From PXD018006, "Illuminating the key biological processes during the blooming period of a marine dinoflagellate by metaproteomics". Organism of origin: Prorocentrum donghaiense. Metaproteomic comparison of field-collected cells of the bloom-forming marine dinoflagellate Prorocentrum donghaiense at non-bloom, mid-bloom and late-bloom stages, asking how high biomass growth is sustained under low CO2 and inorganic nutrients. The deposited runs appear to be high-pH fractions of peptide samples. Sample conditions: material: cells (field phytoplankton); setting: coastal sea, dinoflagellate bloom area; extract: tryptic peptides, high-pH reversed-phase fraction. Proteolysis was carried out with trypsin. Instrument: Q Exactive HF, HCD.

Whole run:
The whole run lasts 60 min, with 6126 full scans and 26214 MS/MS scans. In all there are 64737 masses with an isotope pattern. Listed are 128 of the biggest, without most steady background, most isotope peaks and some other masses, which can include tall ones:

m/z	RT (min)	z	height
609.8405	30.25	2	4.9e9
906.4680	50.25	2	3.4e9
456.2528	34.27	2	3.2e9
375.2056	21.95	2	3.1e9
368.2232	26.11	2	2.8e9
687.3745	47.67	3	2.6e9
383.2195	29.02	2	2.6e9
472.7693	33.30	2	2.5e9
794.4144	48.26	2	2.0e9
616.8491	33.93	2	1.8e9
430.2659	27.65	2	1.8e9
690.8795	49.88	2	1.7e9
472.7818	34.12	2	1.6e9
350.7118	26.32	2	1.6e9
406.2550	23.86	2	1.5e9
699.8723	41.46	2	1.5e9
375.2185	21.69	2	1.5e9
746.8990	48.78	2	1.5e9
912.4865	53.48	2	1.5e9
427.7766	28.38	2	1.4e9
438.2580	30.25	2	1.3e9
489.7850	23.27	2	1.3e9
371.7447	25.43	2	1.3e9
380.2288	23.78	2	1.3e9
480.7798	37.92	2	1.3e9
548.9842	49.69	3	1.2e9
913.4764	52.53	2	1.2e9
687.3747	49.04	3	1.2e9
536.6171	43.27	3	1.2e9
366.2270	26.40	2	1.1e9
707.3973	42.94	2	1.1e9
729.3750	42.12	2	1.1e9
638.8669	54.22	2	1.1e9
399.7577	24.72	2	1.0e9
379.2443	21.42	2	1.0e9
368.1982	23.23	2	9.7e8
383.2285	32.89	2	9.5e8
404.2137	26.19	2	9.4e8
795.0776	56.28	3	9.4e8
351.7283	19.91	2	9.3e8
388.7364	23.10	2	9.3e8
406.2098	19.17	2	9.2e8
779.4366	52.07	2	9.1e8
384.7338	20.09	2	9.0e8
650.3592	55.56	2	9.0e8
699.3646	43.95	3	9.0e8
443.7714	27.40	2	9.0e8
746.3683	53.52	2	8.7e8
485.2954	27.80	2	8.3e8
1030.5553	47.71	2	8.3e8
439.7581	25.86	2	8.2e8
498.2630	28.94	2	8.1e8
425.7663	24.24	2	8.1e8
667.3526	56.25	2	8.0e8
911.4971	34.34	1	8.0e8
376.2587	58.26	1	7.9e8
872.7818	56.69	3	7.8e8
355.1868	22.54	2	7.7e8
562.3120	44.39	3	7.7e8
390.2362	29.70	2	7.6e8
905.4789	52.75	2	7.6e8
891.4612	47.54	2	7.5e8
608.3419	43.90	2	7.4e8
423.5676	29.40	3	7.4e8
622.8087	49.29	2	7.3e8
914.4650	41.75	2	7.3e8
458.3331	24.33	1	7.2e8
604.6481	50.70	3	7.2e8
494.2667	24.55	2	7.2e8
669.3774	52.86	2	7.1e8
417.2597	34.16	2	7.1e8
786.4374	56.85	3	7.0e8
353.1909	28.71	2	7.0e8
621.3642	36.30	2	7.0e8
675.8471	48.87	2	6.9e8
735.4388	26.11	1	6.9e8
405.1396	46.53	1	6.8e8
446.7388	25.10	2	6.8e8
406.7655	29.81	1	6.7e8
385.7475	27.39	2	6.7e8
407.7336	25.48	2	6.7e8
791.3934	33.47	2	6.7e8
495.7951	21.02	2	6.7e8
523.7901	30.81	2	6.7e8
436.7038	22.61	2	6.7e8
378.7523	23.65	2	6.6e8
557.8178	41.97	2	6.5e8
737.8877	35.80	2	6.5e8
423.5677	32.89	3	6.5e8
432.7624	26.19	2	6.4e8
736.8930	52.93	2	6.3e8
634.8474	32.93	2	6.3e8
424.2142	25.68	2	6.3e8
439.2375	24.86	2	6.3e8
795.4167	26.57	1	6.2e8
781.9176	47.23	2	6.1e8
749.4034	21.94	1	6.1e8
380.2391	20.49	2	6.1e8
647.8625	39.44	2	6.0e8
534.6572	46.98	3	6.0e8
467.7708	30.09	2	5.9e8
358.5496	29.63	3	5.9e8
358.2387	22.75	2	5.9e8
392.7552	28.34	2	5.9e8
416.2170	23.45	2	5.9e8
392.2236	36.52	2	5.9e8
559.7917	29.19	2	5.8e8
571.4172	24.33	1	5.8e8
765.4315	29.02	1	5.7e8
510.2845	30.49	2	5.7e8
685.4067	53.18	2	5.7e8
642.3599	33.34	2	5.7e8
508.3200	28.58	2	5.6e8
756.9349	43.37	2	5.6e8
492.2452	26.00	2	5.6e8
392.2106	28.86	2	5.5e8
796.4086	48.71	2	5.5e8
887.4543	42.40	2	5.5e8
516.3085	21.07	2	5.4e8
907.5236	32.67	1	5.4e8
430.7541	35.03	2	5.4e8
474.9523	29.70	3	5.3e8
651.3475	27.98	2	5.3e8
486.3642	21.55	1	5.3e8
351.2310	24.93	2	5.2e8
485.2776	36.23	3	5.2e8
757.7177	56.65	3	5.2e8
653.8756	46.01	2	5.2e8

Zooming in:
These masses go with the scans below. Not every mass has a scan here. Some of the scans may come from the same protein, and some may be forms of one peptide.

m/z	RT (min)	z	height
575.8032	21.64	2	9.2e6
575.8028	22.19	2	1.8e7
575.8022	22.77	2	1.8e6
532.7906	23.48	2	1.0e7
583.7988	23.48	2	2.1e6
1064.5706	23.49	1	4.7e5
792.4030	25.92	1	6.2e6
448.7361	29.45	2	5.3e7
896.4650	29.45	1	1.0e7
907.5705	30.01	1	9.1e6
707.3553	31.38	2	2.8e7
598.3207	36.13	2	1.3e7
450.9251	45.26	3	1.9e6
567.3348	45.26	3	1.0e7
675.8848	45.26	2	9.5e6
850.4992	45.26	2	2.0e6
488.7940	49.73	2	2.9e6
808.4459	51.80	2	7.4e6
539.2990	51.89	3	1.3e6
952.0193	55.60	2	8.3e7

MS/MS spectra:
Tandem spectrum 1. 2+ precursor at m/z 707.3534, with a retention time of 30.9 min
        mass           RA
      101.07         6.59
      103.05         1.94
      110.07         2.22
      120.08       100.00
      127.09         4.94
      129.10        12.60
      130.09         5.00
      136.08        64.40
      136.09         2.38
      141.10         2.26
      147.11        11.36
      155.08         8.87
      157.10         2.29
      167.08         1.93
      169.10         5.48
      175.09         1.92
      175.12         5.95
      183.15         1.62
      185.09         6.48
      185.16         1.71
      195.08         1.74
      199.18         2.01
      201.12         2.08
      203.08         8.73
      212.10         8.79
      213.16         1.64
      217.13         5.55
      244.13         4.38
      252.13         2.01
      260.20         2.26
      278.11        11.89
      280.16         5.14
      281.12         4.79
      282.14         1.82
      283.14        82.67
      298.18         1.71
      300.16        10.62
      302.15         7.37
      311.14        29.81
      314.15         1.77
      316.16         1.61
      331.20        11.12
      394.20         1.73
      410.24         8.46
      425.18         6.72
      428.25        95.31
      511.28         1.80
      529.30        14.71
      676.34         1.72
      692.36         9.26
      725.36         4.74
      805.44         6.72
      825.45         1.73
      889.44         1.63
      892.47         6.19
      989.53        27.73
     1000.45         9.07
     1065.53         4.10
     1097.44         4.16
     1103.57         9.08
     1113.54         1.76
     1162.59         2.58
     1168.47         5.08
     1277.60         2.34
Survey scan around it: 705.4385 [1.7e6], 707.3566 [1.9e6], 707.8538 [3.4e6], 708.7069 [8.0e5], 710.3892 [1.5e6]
Candidate peptides:
1. FYNPSLYTPP[Oxidation]AK | medium, 70%
2. FYNPSLYTP[Oxidation]PAK | very low, 5%
The peaks do not settle the modification site.
Protein: Uncharacterized protein (PCOR1329_LOCUS75528, A0ABN9XH24, Prorocentrum cordatum), if the peptide is right
Assignments, assuming the first: 120.08 (F immonium) | 129.10 (y1-H2O) | 130.09 (y1-NH3) | 136.08 (Y immonium) | 147.11 (y1) | 157.10 (internal PS-CO) | 167.08 (internal PS-H2O) | 185.09 (internal PS) | 201.12 (y2-NH3) | 212.10 (internal NP) | 278.11 (internal YN) | 280.16 (internal PSL-H2O) | 282.14 (internal PP[Oxidation]A) | 283.14 (a2) | 298.18 (internal PSL) | 311.14 (b2) | 331.20 (y3) | 425.18 (b3) | 428.25 (y4) | 511.28 (y5-H2O) | 529.30 (y5) | 692.36 (y6) | 805.44 (y7) | 892.47 (y8) | 989.53 (y9) | 1103.57 (y10)

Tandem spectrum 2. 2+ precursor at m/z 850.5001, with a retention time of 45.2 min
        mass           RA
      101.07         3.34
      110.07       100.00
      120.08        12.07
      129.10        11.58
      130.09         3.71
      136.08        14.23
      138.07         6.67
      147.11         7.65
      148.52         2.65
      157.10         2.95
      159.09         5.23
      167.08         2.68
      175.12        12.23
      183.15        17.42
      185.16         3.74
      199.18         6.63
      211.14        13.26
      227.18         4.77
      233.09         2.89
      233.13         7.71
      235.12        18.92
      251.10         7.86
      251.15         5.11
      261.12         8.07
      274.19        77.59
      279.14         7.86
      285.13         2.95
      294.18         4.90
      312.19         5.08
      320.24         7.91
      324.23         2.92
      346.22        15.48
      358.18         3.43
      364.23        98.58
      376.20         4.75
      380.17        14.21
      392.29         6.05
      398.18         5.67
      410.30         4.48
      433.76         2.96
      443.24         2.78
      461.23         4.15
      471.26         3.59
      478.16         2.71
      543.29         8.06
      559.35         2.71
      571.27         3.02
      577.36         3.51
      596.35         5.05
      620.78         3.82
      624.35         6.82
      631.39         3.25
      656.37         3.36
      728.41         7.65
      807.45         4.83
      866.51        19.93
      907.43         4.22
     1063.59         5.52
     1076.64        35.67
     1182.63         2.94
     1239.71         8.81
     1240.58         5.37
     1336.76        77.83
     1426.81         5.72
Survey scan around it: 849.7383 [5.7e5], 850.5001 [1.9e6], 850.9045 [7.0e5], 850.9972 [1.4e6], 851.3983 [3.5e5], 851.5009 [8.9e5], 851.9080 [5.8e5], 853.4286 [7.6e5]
Candidate peptides:
1. ILHPYPLPILPGDVR | high, 99%
Protein: Uncharacterized protein (PCOR1329_LOCUS37336, A0ABN9TAW6, Prorocentrum cordatum)
Assignments: 110.07 (H immonium) | 136.08 (Y immonium) | 175.12 (y1) | 183.15 (internal PL-CO) | 199.18 (a2) | 211.14 (internal PL) | 227.18 (b2) | 233.13 (internal PY-CO) | 235.12 (internal HP) | 251.15 (internal LH) | 261.12 (internal PY) | 274.19 (y2) | 324.23 (internal LPI) | 346.22 (b3-H2O) | 358.18 (internal PYP) | 364.23 (b3) | 398.18 (internal HPY) | 433.76 (y8++) | 471.26 (internal PYPL) | 543.29 (y5) | 596.35 (a5) | 624.35 (b5) | 656.37 (y6) | 728.41 (y13-H2O++) | 866.51 (y8) | 1076.64 (y10) | 1239.71 (y11) | 1336.76 (y12) | 1426.81 (b13)

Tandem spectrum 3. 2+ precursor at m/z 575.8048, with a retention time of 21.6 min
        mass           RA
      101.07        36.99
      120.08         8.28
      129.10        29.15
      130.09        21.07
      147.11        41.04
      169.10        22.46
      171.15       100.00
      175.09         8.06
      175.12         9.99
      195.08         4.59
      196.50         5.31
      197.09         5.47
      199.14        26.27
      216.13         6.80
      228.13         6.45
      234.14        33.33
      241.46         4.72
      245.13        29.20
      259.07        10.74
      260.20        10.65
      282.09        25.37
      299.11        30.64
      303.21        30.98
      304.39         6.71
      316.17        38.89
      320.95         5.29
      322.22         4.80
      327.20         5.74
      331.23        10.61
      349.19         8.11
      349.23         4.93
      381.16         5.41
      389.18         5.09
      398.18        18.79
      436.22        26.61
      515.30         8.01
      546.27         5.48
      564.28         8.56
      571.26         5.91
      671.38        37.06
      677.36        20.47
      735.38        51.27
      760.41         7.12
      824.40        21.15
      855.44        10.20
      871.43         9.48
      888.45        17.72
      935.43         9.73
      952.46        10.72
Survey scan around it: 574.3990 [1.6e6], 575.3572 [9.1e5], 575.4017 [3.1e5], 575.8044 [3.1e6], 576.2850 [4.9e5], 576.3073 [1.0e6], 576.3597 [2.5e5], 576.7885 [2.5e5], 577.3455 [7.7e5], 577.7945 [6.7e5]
Candidate peptides:
1. VVQM[Oxidation]LQAMSK | fairly high, 90%
Protein: Uncharacterized protein (PCOR1329_LOCUS75528, A0ABN9XH24, Prorocentrum cordatum)
Assignments: 101.07 (Q immonium) | 129.10 (y1-H2O) | 130.09 (y1-NH3) | 147.11 (y1) | 171.15 (a2) | 199.14 (b2) | 216.13 (y2-H2O) | 234.14 (y2) | 327.20 (b3) | 389.18 (internal QM[Oxidation]L) | 436.22 (y4) | 546.27 (y5-H2O) | 564.28 (y5) | 677.36 (y6) | 824.40 (y7) | 935.43 (y8-NH3) | 952.46 (y8)

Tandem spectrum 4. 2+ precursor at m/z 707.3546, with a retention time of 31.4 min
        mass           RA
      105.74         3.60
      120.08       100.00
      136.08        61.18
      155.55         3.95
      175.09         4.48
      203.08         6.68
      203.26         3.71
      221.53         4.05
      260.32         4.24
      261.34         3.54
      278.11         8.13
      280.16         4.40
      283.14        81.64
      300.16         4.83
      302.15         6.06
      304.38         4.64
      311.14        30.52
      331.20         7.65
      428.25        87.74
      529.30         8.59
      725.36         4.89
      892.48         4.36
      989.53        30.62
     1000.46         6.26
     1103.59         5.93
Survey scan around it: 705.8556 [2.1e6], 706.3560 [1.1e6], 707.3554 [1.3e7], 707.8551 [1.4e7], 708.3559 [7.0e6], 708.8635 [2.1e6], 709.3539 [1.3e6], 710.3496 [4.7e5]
Candidate peptides:
1. FYNPSLYTPP[Oxidation]AK | medium, 65%
2. FYNPSLYTP[Oxidation]PAK | very low, 5%
The peaks do not settle the modification site.
Protein: Uncharacterized protein (PCOR1329_LOCUS75528, A0ABN9XH24, Prorocentrum cordatum), if the peptide is right
Assignments, assuming the first: 120.08 (F immonium) | 136.08 (Y immonium) | 278.11 (internal YN) | 283.14 (a2) | 311.14 (b2) | 331.20 (y3) | 428.25 (y4) | 529.30 (y5) | 892.48 (y8) | 989.53 (y9) | 1103.59 (y10)

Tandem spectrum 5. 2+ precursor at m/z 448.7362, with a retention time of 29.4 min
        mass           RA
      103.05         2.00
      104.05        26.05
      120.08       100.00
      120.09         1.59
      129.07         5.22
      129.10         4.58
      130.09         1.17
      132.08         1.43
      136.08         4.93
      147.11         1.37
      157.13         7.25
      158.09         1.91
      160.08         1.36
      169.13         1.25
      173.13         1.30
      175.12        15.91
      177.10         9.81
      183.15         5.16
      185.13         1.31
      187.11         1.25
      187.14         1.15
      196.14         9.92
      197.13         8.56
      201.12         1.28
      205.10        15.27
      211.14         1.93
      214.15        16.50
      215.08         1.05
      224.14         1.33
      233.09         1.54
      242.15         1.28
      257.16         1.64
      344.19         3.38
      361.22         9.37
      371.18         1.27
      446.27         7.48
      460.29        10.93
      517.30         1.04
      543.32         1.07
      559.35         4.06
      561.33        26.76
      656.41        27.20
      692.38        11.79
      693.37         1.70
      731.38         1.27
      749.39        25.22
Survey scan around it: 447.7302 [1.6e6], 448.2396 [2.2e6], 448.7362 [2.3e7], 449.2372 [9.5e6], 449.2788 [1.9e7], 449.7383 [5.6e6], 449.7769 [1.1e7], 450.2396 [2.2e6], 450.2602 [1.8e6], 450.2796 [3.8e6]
Candidate peptides:
1. FGMTVSVR | fairly high, 95%
Protein: magnesium chelatase (PCOR1329_LOCUS71058, A0ABN9WVW0, Prorocentrum cordatum)
Assignments: 104.05 (M immonium) | 120.08 (F immonium) | 158.09 (y1-NH3) | 173.13 (internal TV-CO) | 175.12 (y1) | 177.10 (a2) | 187.11 (internal VS) | 201.12 (internal TV) | 205.10 (b2) | 215.08 (internal MT-H2O) | 233.09 (internal MT) | 257.16 (y2-NH3) | 344.19 (y3-NH3) | 361.22 (y3) | 460.29 (y4) | 543.32 (y5-H2O) | 561.33 (y5) | 692.38 (y6) | 731.38 (y7-H2O) | 749.39 (y7)

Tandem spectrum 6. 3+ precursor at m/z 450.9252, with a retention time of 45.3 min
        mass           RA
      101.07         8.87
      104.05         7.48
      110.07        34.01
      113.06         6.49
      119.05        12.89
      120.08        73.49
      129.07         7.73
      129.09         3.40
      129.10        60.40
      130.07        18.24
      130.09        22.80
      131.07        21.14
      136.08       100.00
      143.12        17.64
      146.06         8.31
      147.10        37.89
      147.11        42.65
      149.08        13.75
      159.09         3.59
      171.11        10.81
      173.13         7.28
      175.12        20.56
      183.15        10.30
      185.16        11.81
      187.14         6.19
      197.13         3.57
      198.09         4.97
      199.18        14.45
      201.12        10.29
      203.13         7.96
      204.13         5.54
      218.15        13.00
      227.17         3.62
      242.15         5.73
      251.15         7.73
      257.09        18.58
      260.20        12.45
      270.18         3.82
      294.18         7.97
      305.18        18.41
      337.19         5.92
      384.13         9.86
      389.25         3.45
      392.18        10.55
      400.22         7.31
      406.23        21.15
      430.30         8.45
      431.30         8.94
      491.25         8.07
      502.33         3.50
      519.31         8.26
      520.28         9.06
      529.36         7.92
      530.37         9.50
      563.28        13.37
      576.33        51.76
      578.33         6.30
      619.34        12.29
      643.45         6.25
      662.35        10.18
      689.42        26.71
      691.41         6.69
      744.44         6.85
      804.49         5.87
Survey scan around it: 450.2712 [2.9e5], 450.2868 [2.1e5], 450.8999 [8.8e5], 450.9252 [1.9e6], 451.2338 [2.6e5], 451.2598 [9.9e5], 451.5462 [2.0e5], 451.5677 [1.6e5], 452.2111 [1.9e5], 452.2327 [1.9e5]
Candidate peptides:
1. K[Carbamyl]LDYVLGLTSAK | medium, 65%
2. [Carbamyl]-KLDYVLGLTSAK | very low, 20%
The peaks do not settle the modification site.
Protein: Small ribosomal subunit protein uS4 N-terminal domain-containing protein (PCOR1329_LOCUS82982, A0ABN9Y6P8, Prorocentrum cordatum)
Assignments, assuming the first: 129.10 (y1-H2O) | 130.09 (y1-NH3) | 136.08 (Y immonium) | 147.11 (y1) | 201.12 (y2-NH3) | 218.15 (y2) | 305.18 (y3) | 392.18 (internal LDY) | 400.22 (b3) | 406.23 (y4) | 491.25 (internal LDYV) | 563.28 (b4) | 576.33 (y6) | 662.35 (b5) | 689.42 (y7)

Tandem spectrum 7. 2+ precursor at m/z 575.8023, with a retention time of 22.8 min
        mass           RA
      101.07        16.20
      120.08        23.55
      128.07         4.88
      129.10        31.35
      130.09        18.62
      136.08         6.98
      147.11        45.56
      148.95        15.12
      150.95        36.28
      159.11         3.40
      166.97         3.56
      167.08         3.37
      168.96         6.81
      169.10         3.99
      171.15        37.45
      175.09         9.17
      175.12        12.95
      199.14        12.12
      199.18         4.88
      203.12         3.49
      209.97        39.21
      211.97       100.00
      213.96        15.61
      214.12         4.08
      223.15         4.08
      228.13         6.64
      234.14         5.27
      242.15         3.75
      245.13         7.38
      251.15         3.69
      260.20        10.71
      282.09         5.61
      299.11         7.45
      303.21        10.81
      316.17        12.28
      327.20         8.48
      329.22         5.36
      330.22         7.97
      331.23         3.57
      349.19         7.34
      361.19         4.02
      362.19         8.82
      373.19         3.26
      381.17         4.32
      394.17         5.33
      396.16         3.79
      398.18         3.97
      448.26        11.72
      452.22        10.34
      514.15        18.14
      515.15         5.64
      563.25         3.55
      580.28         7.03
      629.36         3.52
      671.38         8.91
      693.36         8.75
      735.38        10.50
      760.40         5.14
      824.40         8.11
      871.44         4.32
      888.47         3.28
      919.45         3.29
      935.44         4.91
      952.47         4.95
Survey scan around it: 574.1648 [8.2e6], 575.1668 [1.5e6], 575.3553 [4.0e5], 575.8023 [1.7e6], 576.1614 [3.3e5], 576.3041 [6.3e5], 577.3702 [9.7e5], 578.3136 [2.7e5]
Same precursor as scan 3. A modification may sit on another residue here, which would move the fragments between the two sites. The peaks in common include scan 3's b2, b3, y1, y2 and y7.
Candidate peptides:
1. VVQMLQAM[Oxidation]SK | high, 99%
Protein: Uncharacterized protein (PCOR1329_LOCUS75528, A0ABN9XH24, Prorocentrum cordatum)
Assignments: 101.07 (Q immonium) | 129.10 (y1-H2O) | 130.09 (y1-NH3) | 147.11 (y1) | 171.15 (a2) | 199.14 (b2) | 234.14 (y2) | 327.20 (b3) | 373.19 (internal QML) | 381.17 (y3) | 452.22 (y4) | 563.25 (y5-NH3) | 580.28 (y5) | 629.36 (y6-CH4SO) | 693.36 (y6) | 760.40 (y7-CH4SO) | 824.40 (y7)

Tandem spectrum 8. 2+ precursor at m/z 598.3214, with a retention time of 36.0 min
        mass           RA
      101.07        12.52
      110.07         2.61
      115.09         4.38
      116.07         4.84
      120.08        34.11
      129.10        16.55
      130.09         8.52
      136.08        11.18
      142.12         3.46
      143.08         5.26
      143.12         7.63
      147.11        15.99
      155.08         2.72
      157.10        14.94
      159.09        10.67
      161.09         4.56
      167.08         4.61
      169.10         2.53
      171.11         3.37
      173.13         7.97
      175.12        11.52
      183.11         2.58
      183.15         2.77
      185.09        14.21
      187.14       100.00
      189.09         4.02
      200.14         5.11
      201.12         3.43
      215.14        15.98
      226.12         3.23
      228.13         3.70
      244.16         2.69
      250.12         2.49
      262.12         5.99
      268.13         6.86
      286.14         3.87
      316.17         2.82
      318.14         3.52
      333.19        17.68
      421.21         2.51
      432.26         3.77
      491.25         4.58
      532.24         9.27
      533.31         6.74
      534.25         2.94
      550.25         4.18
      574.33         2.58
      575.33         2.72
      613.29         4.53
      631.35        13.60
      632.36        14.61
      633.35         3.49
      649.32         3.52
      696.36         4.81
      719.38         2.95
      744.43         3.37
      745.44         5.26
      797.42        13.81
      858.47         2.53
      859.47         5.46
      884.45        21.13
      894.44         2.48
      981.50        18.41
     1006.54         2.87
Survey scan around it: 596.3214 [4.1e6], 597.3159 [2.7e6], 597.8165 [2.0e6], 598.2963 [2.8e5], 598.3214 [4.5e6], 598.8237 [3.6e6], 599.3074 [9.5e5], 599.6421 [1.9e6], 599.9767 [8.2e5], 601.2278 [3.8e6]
Candidate peptides:
1. TLPSTYTVWK | high, 99%
Protein: EF-hand domain-containing protein (PCOR1329_LOCUS39923, A0ABN9TMJ2, Prorocentrum cordatum)
Assignments: 129.10 (y1-H2O) | 130.09 (y1-NH3) | 136.08 (Y immonium) | 147.11 (y1) | 157.10 (internal PS-CO) | 159.09 (W immonium) | 161.09 (internal ST-CO) | 167.08 (internal PS-H2O) | 173.13 (internal TV-CO) | 183.11 (internal TV-H2O) | 185.09 (internal PS) | 187.14 (a2) | 189.09 (internal ST) | 201.12 (internal TV) | 215.14 (b2) | 268.13 (internal PST-H2O) | 286.14 (internal PST) | 316.17 (y2-NH3) | 333.19 (y2) | 432.26 (y3) | 491.25 (y8++) | 533.31 (y4) | 550.25 (internal PSTYT) | 649.32 (internal PSTYTV) | 696.36 (y5) | 797.42 (y6) | 884.45 (y7) | 981.50 (y8)

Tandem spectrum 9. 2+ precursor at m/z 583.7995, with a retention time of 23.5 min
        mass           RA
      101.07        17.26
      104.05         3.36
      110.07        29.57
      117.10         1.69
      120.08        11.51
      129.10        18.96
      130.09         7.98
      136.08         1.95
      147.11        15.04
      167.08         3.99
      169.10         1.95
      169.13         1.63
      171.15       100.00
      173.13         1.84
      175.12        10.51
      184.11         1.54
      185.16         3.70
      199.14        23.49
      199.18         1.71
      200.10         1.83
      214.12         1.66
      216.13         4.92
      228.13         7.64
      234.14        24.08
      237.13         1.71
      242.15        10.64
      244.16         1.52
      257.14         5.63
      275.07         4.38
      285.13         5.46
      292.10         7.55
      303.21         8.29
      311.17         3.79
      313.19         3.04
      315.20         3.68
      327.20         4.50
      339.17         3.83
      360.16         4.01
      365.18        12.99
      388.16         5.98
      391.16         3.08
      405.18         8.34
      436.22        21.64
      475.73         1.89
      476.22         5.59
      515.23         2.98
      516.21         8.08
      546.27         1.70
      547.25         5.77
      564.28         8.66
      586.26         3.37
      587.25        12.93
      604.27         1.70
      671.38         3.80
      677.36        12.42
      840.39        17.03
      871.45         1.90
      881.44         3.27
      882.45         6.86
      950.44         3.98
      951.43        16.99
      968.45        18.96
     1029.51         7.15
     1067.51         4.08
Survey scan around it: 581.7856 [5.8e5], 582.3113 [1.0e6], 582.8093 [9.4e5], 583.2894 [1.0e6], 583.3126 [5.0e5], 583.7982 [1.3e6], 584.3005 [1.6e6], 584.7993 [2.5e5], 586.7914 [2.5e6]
Against scan 3, the neutral mass is about 15.99 Da heavier. Recurring here: scan 3's b2, b3, y1, y2, y4, y5 and y6. Moved by the same mass: scan 3's y7 to 840.39, y8 to 968.45.
Candidate peptides:
1. VVQM[Dioxidation]LQAMSK | fairly high, 90%
Protein: Uncharacterized protein (PCOR1329_LOCUS75528, A0ABN9XH24, Prorocentrum cordatum)
Assignments: 101.07 (Q immonium) | 104.05 (M immonium) | 129.10 (y1-H2O) | 130.09 (y1-NH3) | 147.11 (y1) | 171.15 (a2) | 199.14 (b2) | 200.10 (internal QA) | 216.13 (y2-H2O) | 228.13 (internal VQ) | 234.14 (y2) | 242.15 (internal LQ) | 292.10 (internal QM[Dioxidation]) | 313.19 (internal LQA) | 327.20 (b3) | 365.18 (y3) | 405.18 (internal QM[Dioxidation]L) | 436.22 (y4) | 475.73 (y8-H2O++) | 476.22 (y8-NH3++) | 546.27 (y5-H2O) | 547.25 (y5-NH3) | 564.28 (y5) | 677.36 (y6) | 840.39 (y7) | 950.44 (y8-H2O) | 951.43 (y8-NH3) | 968.45 (y8)

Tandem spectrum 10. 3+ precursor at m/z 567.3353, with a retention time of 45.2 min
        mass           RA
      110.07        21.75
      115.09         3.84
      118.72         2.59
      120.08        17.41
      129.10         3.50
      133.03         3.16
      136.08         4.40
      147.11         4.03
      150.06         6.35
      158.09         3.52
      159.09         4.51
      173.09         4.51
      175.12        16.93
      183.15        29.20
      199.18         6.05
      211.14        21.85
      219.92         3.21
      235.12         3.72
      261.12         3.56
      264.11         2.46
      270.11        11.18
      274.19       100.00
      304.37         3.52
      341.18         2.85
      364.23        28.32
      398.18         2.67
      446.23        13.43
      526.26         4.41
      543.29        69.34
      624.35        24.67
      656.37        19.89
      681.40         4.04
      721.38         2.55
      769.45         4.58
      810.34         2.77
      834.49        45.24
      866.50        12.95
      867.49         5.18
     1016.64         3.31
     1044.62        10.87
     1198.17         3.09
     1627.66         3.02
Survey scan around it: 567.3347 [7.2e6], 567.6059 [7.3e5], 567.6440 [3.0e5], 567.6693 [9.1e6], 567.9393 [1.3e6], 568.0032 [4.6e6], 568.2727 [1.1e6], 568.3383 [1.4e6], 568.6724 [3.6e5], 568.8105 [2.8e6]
Same neutral mass as scan 2, in a different charge state and at about the same time. The peaks in common include scan 2's b3, b5, y1, y2, y5, y6 and y8.
Candidate peptides:
1. ILHPYPLPILPGDVR | high, 99%
Protein: Uncharacterized protein (PCOR1329_LOCUS37336, A0ABN9TAW6, Prorocentrum cordatum)
Assignments: 110.07 (H immonium) | 136.08 (Y immonium) | 158.09 (y1-NH3) | 175.12 (y1) | 183.15 (internal PL-CO) | 199.18 (a2) | 211.14 (internal PL) | 235.12 (internal HP) | 261.12 (internal PY) | 270.11 (internal PGD) | 274.19 (y2) | 364.23 (b3) | 398.18 (internal HPY) | 446.23 (y4) | 526.26 (y5-NH3) | 543.29 (y5) | 624.35 (b5) | 656.37 (y6) | 769.45 (y7) | 834.49 (b7) | 866.50 (y8) | 1044.62 (b9)

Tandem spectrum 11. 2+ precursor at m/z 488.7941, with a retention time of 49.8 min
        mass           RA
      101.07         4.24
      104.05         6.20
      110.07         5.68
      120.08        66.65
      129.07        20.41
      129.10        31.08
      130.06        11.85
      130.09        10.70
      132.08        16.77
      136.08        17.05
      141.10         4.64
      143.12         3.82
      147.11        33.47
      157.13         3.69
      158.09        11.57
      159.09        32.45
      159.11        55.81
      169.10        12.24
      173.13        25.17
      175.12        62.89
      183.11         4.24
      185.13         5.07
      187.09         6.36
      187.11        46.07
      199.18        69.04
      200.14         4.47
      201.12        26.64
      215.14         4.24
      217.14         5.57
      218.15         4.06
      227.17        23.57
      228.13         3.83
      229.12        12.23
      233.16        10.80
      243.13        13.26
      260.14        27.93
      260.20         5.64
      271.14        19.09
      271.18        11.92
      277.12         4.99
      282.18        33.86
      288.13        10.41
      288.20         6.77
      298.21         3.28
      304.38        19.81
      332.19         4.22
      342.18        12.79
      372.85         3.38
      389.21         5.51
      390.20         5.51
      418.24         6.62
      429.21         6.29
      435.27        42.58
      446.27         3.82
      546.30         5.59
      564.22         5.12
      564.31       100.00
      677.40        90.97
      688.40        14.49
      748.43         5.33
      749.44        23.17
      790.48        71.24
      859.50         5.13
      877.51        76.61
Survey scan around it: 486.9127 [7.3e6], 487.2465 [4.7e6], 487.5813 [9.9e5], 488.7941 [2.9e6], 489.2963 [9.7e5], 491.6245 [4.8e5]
Candidate peptides:
1. VSLIEFLR | high, 99%
Protein: EF-hand domain-containing protein (PCOR1329_LOCUS7675, A0ABN9Q0J4, Prorocentrum cordatum)
Assignments: 120.08 (F immonium) | 158.09 (y1-NH3) | 159.11 (a2) | 169.10 (b2-H2O) | 173.13 (internal SL-CO) | 175.12 (y1) | 183.11 (internal SL-H2O) | 187.11 (b2) | 199.18 (internal LI-CO) | 201.12 (internal SL) | 215.14 (internal IE-CO) | 227.17 (internal LI) | 243.13 (internal IE) | 271.18 (y2-NH3) | 277.12 (internal EF) | 282.18 (b3-H2O) | 288.20 (y2) | 390.20 (internal IEF) | 418.24 (y3-NH3) | 435.27 (y3) | 546.30 (y4-H2O) | 564.31 (y4) | 677.40 (y5) | 790.48 (y6) | 859.50 (y7-H2O) | 877.51 (y7)

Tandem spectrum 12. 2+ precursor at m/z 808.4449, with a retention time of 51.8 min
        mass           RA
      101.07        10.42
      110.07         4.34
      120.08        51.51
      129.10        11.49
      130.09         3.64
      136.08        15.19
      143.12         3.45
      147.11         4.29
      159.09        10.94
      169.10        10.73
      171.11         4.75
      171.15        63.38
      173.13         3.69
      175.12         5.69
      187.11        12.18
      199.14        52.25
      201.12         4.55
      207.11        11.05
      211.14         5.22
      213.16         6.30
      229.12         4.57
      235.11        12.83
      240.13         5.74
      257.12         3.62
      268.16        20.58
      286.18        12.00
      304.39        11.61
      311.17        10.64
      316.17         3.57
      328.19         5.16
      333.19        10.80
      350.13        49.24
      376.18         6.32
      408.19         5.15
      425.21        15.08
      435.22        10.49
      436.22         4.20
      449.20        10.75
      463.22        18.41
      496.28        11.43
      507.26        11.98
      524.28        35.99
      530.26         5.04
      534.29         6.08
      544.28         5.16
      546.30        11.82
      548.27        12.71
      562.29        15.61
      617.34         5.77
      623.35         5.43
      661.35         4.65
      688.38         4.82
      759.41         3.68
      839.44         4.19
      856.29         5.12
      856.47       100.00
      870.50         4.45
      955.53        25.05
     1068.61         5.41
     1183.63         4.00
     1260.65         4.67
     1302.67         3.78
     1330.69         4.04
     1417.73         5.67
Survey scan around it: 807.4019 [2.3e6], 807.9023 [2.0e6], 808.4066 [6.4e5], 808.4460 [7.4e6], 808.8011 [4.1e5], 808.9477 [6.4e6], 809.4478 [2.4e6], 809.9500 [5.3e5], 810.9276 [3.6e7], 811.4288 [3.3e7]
Candidate peptides:
1. VVSFDIVPAAANVWK | high, 99%
Protein: 3-beta hydroxysteroid dehydrogenase/isomerase domain-containing protein (PCOR1329_LOCUS44452, A0ABN9U2C4, Prorocentrum cordatum)
Assignments: 120.08 (F immonium) | 129.10 (y1-H2O) | 130.09 (y1-NH3) | 147.11 (y1) | 159.09 (W immonium) | 169.10 (internal PA) | 171.15 (a2) | 187.11 (internal VS) | 199.14 (b2) | 201.12 (internal DI-CO) | 207.11 (internal SF-CO) | 213.16 (internal IV) | 229.12 (internal DI) | 235.11 (internal SF) | 240.13 (internal PAA) | 257.12 (internal AAN) | 268.16 (b3-H2O) | 286.18 (b3) | 311.17 (internal PAAA) | 316.17 (y2-NH3) | 333.19 (y2) | 350.13 (internal SFD) | 376.18 (internal FDI) | 425.21 (internal PAAAN) | 449.20 (internal VSFD) | 463.22 (internal SFDI) | 524.28 (internal PAAANV) | 530.26 (b5-H2O) | 546.30 (y4) | 548.27 (b5) | 617.34 (y5) | 661.35 (b6) | 688.38 (y6) | 759.41 (y7) | 839.44 (y8-NH3) | 856.47 (y8) | 955.53 (y9) | 1068.61 (y10) | 1183.63 (y11) | 1330.69 (y12) | 1417.73 (y13)

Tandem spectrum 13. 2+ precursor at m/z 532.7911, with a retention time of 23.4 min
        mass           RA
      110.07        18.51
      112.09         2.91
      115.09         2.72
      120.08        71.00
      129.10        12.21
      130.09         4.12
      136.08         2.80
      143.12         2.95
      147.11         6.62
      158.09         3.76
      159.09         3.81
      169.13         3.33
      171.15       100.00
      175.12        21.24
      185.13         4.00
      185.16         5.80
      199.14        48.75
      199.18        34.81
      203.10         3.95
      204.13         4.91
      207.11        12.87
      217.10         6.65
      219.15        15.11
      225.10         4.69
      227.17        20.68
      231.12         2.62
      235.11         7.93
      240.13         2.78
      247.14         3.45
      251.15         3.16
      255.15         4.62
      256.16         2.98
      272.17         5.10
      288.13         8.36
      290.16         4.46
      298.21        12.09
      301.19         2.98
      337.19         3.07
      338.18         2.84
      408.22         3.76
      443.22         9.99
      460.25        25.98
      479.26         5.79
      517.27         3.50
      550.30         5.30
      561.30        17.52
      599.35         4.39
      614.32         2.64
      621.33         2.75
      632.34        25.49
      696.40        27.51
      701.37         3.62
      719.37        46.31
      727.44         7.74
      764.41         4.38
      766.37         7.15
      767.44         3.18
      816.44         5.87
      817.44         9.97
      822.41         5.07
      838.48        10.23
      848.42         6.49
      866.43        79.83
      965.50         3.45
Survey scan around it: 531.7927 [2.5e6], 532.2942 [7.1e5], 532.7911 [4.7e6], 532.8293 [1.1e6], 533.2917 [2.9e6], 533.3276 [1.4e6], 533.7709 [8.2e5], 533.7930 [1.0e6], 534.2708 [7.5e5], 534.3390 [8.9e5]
Candidate peptides:
1. VVFSATPSTR | high, 99%
Protein: 3-beta hydroxysteroid dehydrogenase/isomerase domain-containing protein (PCOR1329_LOCUS44452, A0ABN9U2C4, Prorocentrum cordatum)
Assignments: 112.09 (R-NH3 immonium) | 120.08 (F immonium) | 158.09 (y1-NH3) | 171.15 (a2) | 175.12 (y1) | 199.14 (b2) | 207.11 (internal FS-CO) | 217.10 (internal FS-H2O) | 219.15 (internal VF-CO) | 235.11 (internal FS) | 247.14 (internal VF) | 443.22 (y4-NH3) | 460.25 (y4) | 561.30 (y5) | 614.32 (y6-H2O) | 632.34 (y6) | 719.37 (y7) | 848.42 (y8-H2O) | 866.43 (y8) | 965.50 (y9)

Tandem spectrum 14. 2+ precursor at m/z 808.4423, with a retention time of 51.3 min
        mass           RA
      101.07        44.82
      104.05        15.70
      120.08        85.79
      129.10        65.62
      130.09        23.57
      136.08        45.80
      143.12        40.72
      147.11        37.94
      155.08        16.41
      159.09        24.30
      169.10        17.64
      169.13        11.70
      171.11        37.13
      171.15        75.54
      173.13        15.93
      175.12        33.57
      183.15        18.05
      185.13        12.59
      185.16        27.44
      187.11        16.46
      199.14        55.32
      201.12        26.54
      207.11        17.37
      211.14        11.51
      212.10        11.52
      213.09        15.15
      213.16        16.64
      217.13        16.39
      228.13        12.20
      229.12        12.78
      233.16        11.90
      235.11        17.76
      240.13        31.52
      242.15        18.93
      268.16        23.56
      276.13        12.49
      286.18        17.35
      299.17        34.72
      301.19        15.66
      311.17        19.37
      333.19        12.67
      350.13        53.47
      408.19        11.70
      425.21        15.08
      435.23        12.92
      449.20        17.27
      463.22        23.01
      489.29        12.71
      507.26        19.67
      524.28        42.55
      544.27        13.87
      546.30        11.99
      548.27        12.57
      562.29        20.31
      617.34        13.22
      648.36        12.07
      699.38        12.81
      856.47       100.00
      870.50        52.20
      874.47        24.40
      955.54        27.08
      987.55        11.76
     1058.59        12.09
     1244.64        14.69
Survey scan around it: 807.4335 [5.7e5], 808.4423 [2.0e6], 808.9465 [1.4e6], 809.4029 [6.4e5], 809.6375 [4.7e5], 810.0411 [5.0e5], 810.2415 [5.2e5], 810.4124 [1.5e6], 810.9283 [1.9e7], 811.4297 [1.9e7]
The same precursor as scan 12. Recurring here: scan 12's b3, b5, y1, y2, y4, y5, y8 and y9.
Candidate peptides:
1. VVSFDIVPAAANVWK | high, 99%
Protein: 3-beta hydroxysteroid dehydrogenase/isomerase domain-containing protein (PCOR1329_LOCUS44452, A0ABN9U2C4, Prorocentrum cordatum)
Assignments: 120.08 (F immonium) | 129.10 (y1-H2O) | 130.09 (y1-NH3) | 147.11 (y1) | 159.09 (W immonium) | 171.15 (a2) | 199.14 (b2) | 240.13 (internal PAA) | 268.16 (b3-H2O) | 286.18 (b3) | 311.17 (internal PAAA) | 333.19 (y2) | 350.13 (internal SFD) | 449.20 (internal VSFD) | 463.22 (internal SFDI) | 524.28 (internal PAAANV) | 546.30 (y4) | 548.27 (b5) | 617.34 (y5) | 856.47 (y8) | 955.54 (y9)

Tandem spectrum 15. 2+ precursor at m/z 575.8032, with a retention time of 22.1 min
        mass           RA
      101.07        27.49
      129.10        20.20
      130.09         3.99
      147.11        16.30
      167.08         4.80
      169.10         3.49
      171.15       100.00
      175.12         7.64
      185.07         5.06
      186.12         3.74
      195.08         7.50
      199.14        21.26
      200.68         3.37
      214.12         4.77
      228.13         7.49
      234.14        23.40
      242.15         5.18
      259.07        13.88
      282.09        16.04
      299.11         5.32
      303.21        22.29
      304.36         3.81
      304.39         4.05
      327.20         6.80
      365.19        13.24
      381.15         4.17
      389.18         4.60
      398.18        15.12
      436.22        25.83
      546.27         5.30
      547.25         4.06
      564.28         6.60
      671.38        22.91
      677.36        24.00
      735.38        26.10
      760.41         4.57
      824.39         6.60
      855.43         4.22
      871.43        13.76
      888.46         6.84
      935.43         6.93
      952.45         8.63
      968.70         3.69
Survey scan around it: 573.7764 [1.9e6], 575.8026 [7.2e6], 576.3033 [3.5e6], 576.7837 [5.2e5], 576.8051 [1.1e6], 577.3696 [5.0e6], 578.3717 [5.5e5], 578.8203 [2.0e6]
Same precursor as scan 7. A modification may sit on another residue here, which would move the fragments between the two sites. The peaks in common include that scan's b2, b3, y1, y2 and y7.
Candidate peptides:
1. VVQM[Oxidation]LQAMSK | high, 99%
Protein: Uncharacterized protein (PCOR1329_LOCUS75528, A0ABN9XH24, Prorocentrum cordatum)
Assignments: 101.07 (Q immonium) | 129.10 (y1-H2O) | 130.09 (y1-NH3) | 147.11 (y1) | 171.15 (a2) | 199.14 (b2) | 228.13 (internal VQ) | 234.14 (y2) | 242.15 (internal LQ) | 327.20 (b3) | 365.19 (y3) | 389.18 (internal QM[Oxidation]L) | 436.22 (y4) | 546.27 (y5-H2O) | 547.25 (y5-NH3) | 564.28 (y5) | 677.36 (y6) | 824.39 (y7) | 888.46 (y8-CH4SO) | 935.43 (y8-NH3) | 952.45 (y8)

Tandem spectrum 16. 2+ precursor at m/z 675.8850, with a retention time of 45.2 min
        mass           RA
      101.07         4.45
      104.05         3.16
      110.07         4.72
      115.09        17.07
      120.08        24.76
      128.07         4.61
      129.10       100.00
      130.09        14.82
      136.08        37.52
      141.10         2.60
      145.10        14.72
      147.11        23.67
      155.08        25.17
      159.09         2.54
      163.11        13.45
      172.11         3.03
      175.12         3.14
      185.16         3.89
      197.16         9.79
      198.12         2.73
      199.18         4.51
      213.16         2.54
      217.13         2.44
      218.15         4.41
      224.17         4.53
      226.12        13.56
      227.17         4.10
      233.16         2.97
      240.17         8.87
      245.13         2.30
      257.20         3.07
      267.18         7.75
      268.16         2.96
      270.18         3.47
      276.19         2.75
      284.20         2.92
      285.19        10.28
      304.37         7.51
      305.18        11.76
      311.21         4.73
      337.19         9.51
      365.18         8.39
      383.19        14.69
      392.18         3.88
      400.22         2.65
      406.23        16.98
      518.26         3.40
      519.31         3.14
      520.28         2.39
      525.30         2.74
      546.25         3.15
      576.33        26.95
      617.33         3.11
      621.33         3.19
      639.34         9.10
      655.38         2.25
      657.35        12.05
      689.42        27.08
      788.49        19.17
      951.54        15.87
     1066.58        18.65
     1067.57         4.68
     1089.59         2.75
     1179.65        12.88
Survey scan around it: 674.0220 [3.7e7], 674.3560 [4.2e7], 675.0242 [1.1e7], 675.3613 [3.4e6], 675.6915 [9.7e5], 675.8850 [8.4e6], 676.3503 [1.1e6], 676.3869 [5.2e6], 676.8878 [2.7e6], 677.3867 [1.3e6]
Candidate peptides:
1. [Carbamyl]-KLDYVLGLTSAK | fairly high, 85%
Protein: Small ribosomal subunit protein uS4 N-terminal domain-containing protein (PCOR1329_LOCUS82982, A0ABN9Y6P8, Prorocentrum cordatum)
Assignments: 129.10 (y1-H2O) | 130.09 (y1-NH3) | 136.08 (Y immonium) | 147.11 (y1) | 172.11 (b1) | 185.16 (internal VL-CO) | 213.16 (internal VL) | 218.15 (y2) | 257.20 (a2) | 267.18 (b2-H2O) | 268.16 (b2-NH3) | 270.18 (internal VLG) | 284.20 (internal LGL) | 285.19 (b2) | 305.18 (y3) | 383.19 (b3-NH3) | 392.18 (internal LDY) | 400.22 (b3) | 406.23 (y4) | 519.31 (y5) | 546.25 (b4-NH3) | 576.33 (y6) | 689.42 (y7) | 788.49 (y8) | 951.54 (y9) | 1066.58 (y10) | 1179.65 (y11)

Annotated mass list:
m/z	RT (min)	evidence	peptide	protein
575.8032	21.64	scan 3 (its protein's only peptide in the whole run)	VVQM[Oxidation]LQAMSK	Uncharacterized protein (A0ABN9XH24) (rests on one peptide)
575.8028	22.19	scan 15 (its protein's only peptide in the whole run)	VVQM[Oxidation]LQAMSK	Uncharacterized protein (A0ABN9XH24) (rests on one peptide)
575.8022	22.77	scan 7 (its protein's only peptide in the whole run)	VVQMLQAM[Oxidation]SK	Uncharacterized protein (A0ABN9XH24) (rests on one peptide)
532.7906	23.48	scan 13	VVFSATPSTR	3-beta hydroxysteroid dehydrogenase/isomerase domain-containing protein (A0ABN9U2C4)
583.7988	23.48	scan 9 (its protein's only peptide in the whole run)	VVQM[Dioxidation]LQAMSK	Uncharacterized protein (A0ABN9XH24) (rests on one peptide)
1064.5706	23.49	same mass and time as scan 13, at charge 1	VVFSATPSTR	3-beta hydroxysteroid dehydrogenase/isomerase domain-containing protein (A0ABN9U2C4)
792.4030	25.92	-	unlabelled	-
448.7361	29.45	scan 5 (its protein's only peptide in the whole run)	FGMTVSVR	magnesium chelatase (A0ABN9WVW0) (rests on one peptide)
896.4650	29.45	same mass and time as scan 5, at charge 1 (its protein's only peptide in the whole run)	FGMTVSVR	magnesium chelatase (A0ABN9WVW0) (rests on one peptide)
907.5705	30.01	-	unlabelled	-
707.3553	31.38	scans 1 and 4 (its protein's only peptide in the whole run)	FYNPSLYTPP[Oxidation]AK (uncertain)	Uncharacterized protein (A0ABN9XH24), if the peptide is right (rests on one peptide)
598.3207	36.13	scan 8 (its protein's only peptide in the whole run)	TLPSTYTVWK	EF-hand domain-containing protein (A0ABN9TMJ2) (rests on one peptide)
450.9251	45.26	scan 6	K[Carbamyl]LDYVLGLTSAK (site uncertain)	Small ribosomal subunit protein uS4 N-terminal domain-containing protein (A0ABN9Y6P8)
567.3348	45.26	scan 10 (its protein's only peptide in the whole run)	ILHPYPLPILPGDVR	Uncharacterized protein (A0ABN9TAW6) (rests on one peptide)
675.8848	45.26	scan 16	[Carbamyl]-KLDYVLGLTSAK	Small ribosomal subunit protein uS4 N-terminal domain-containing protein (A0ABN9Y6P8)
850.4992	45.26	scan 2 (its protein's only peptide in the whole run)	ILHPYPLPILPGDVR	Uncharacterized protein (A0ABN9TAW6) (rests on one peptide)
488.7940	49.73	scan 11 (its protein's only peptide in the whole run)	VSLIEFLR	EF-hand domain-containing protein (A0ABN9Q0J4) (rests on one peptide)
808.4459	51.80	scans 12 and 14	VVSFDIVPAAANVWK	3-beta hydroxysteroid dehydrogenase/isomerase domain-containing protein (A0ABN9U2C4)
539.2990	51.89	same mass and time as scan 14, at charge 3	VVSFDIVPAAANVWK	3-beta hydroxysteroid dehydrogenase/isomerase domain-containing protein (A0ABN9U2C4)
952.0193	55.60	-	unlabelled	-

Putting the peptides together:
- Scans 12, 13 and 14: 2 peptides of 3-beta hydroxysteroid dehydrogenase/isomerase domain-containing protein (PCOR1329_LOCUS44452, A0ABN9U2C4, Prorocentrum cordatum). These scans cover residues 61-75 and 141-150 of its 411 residues.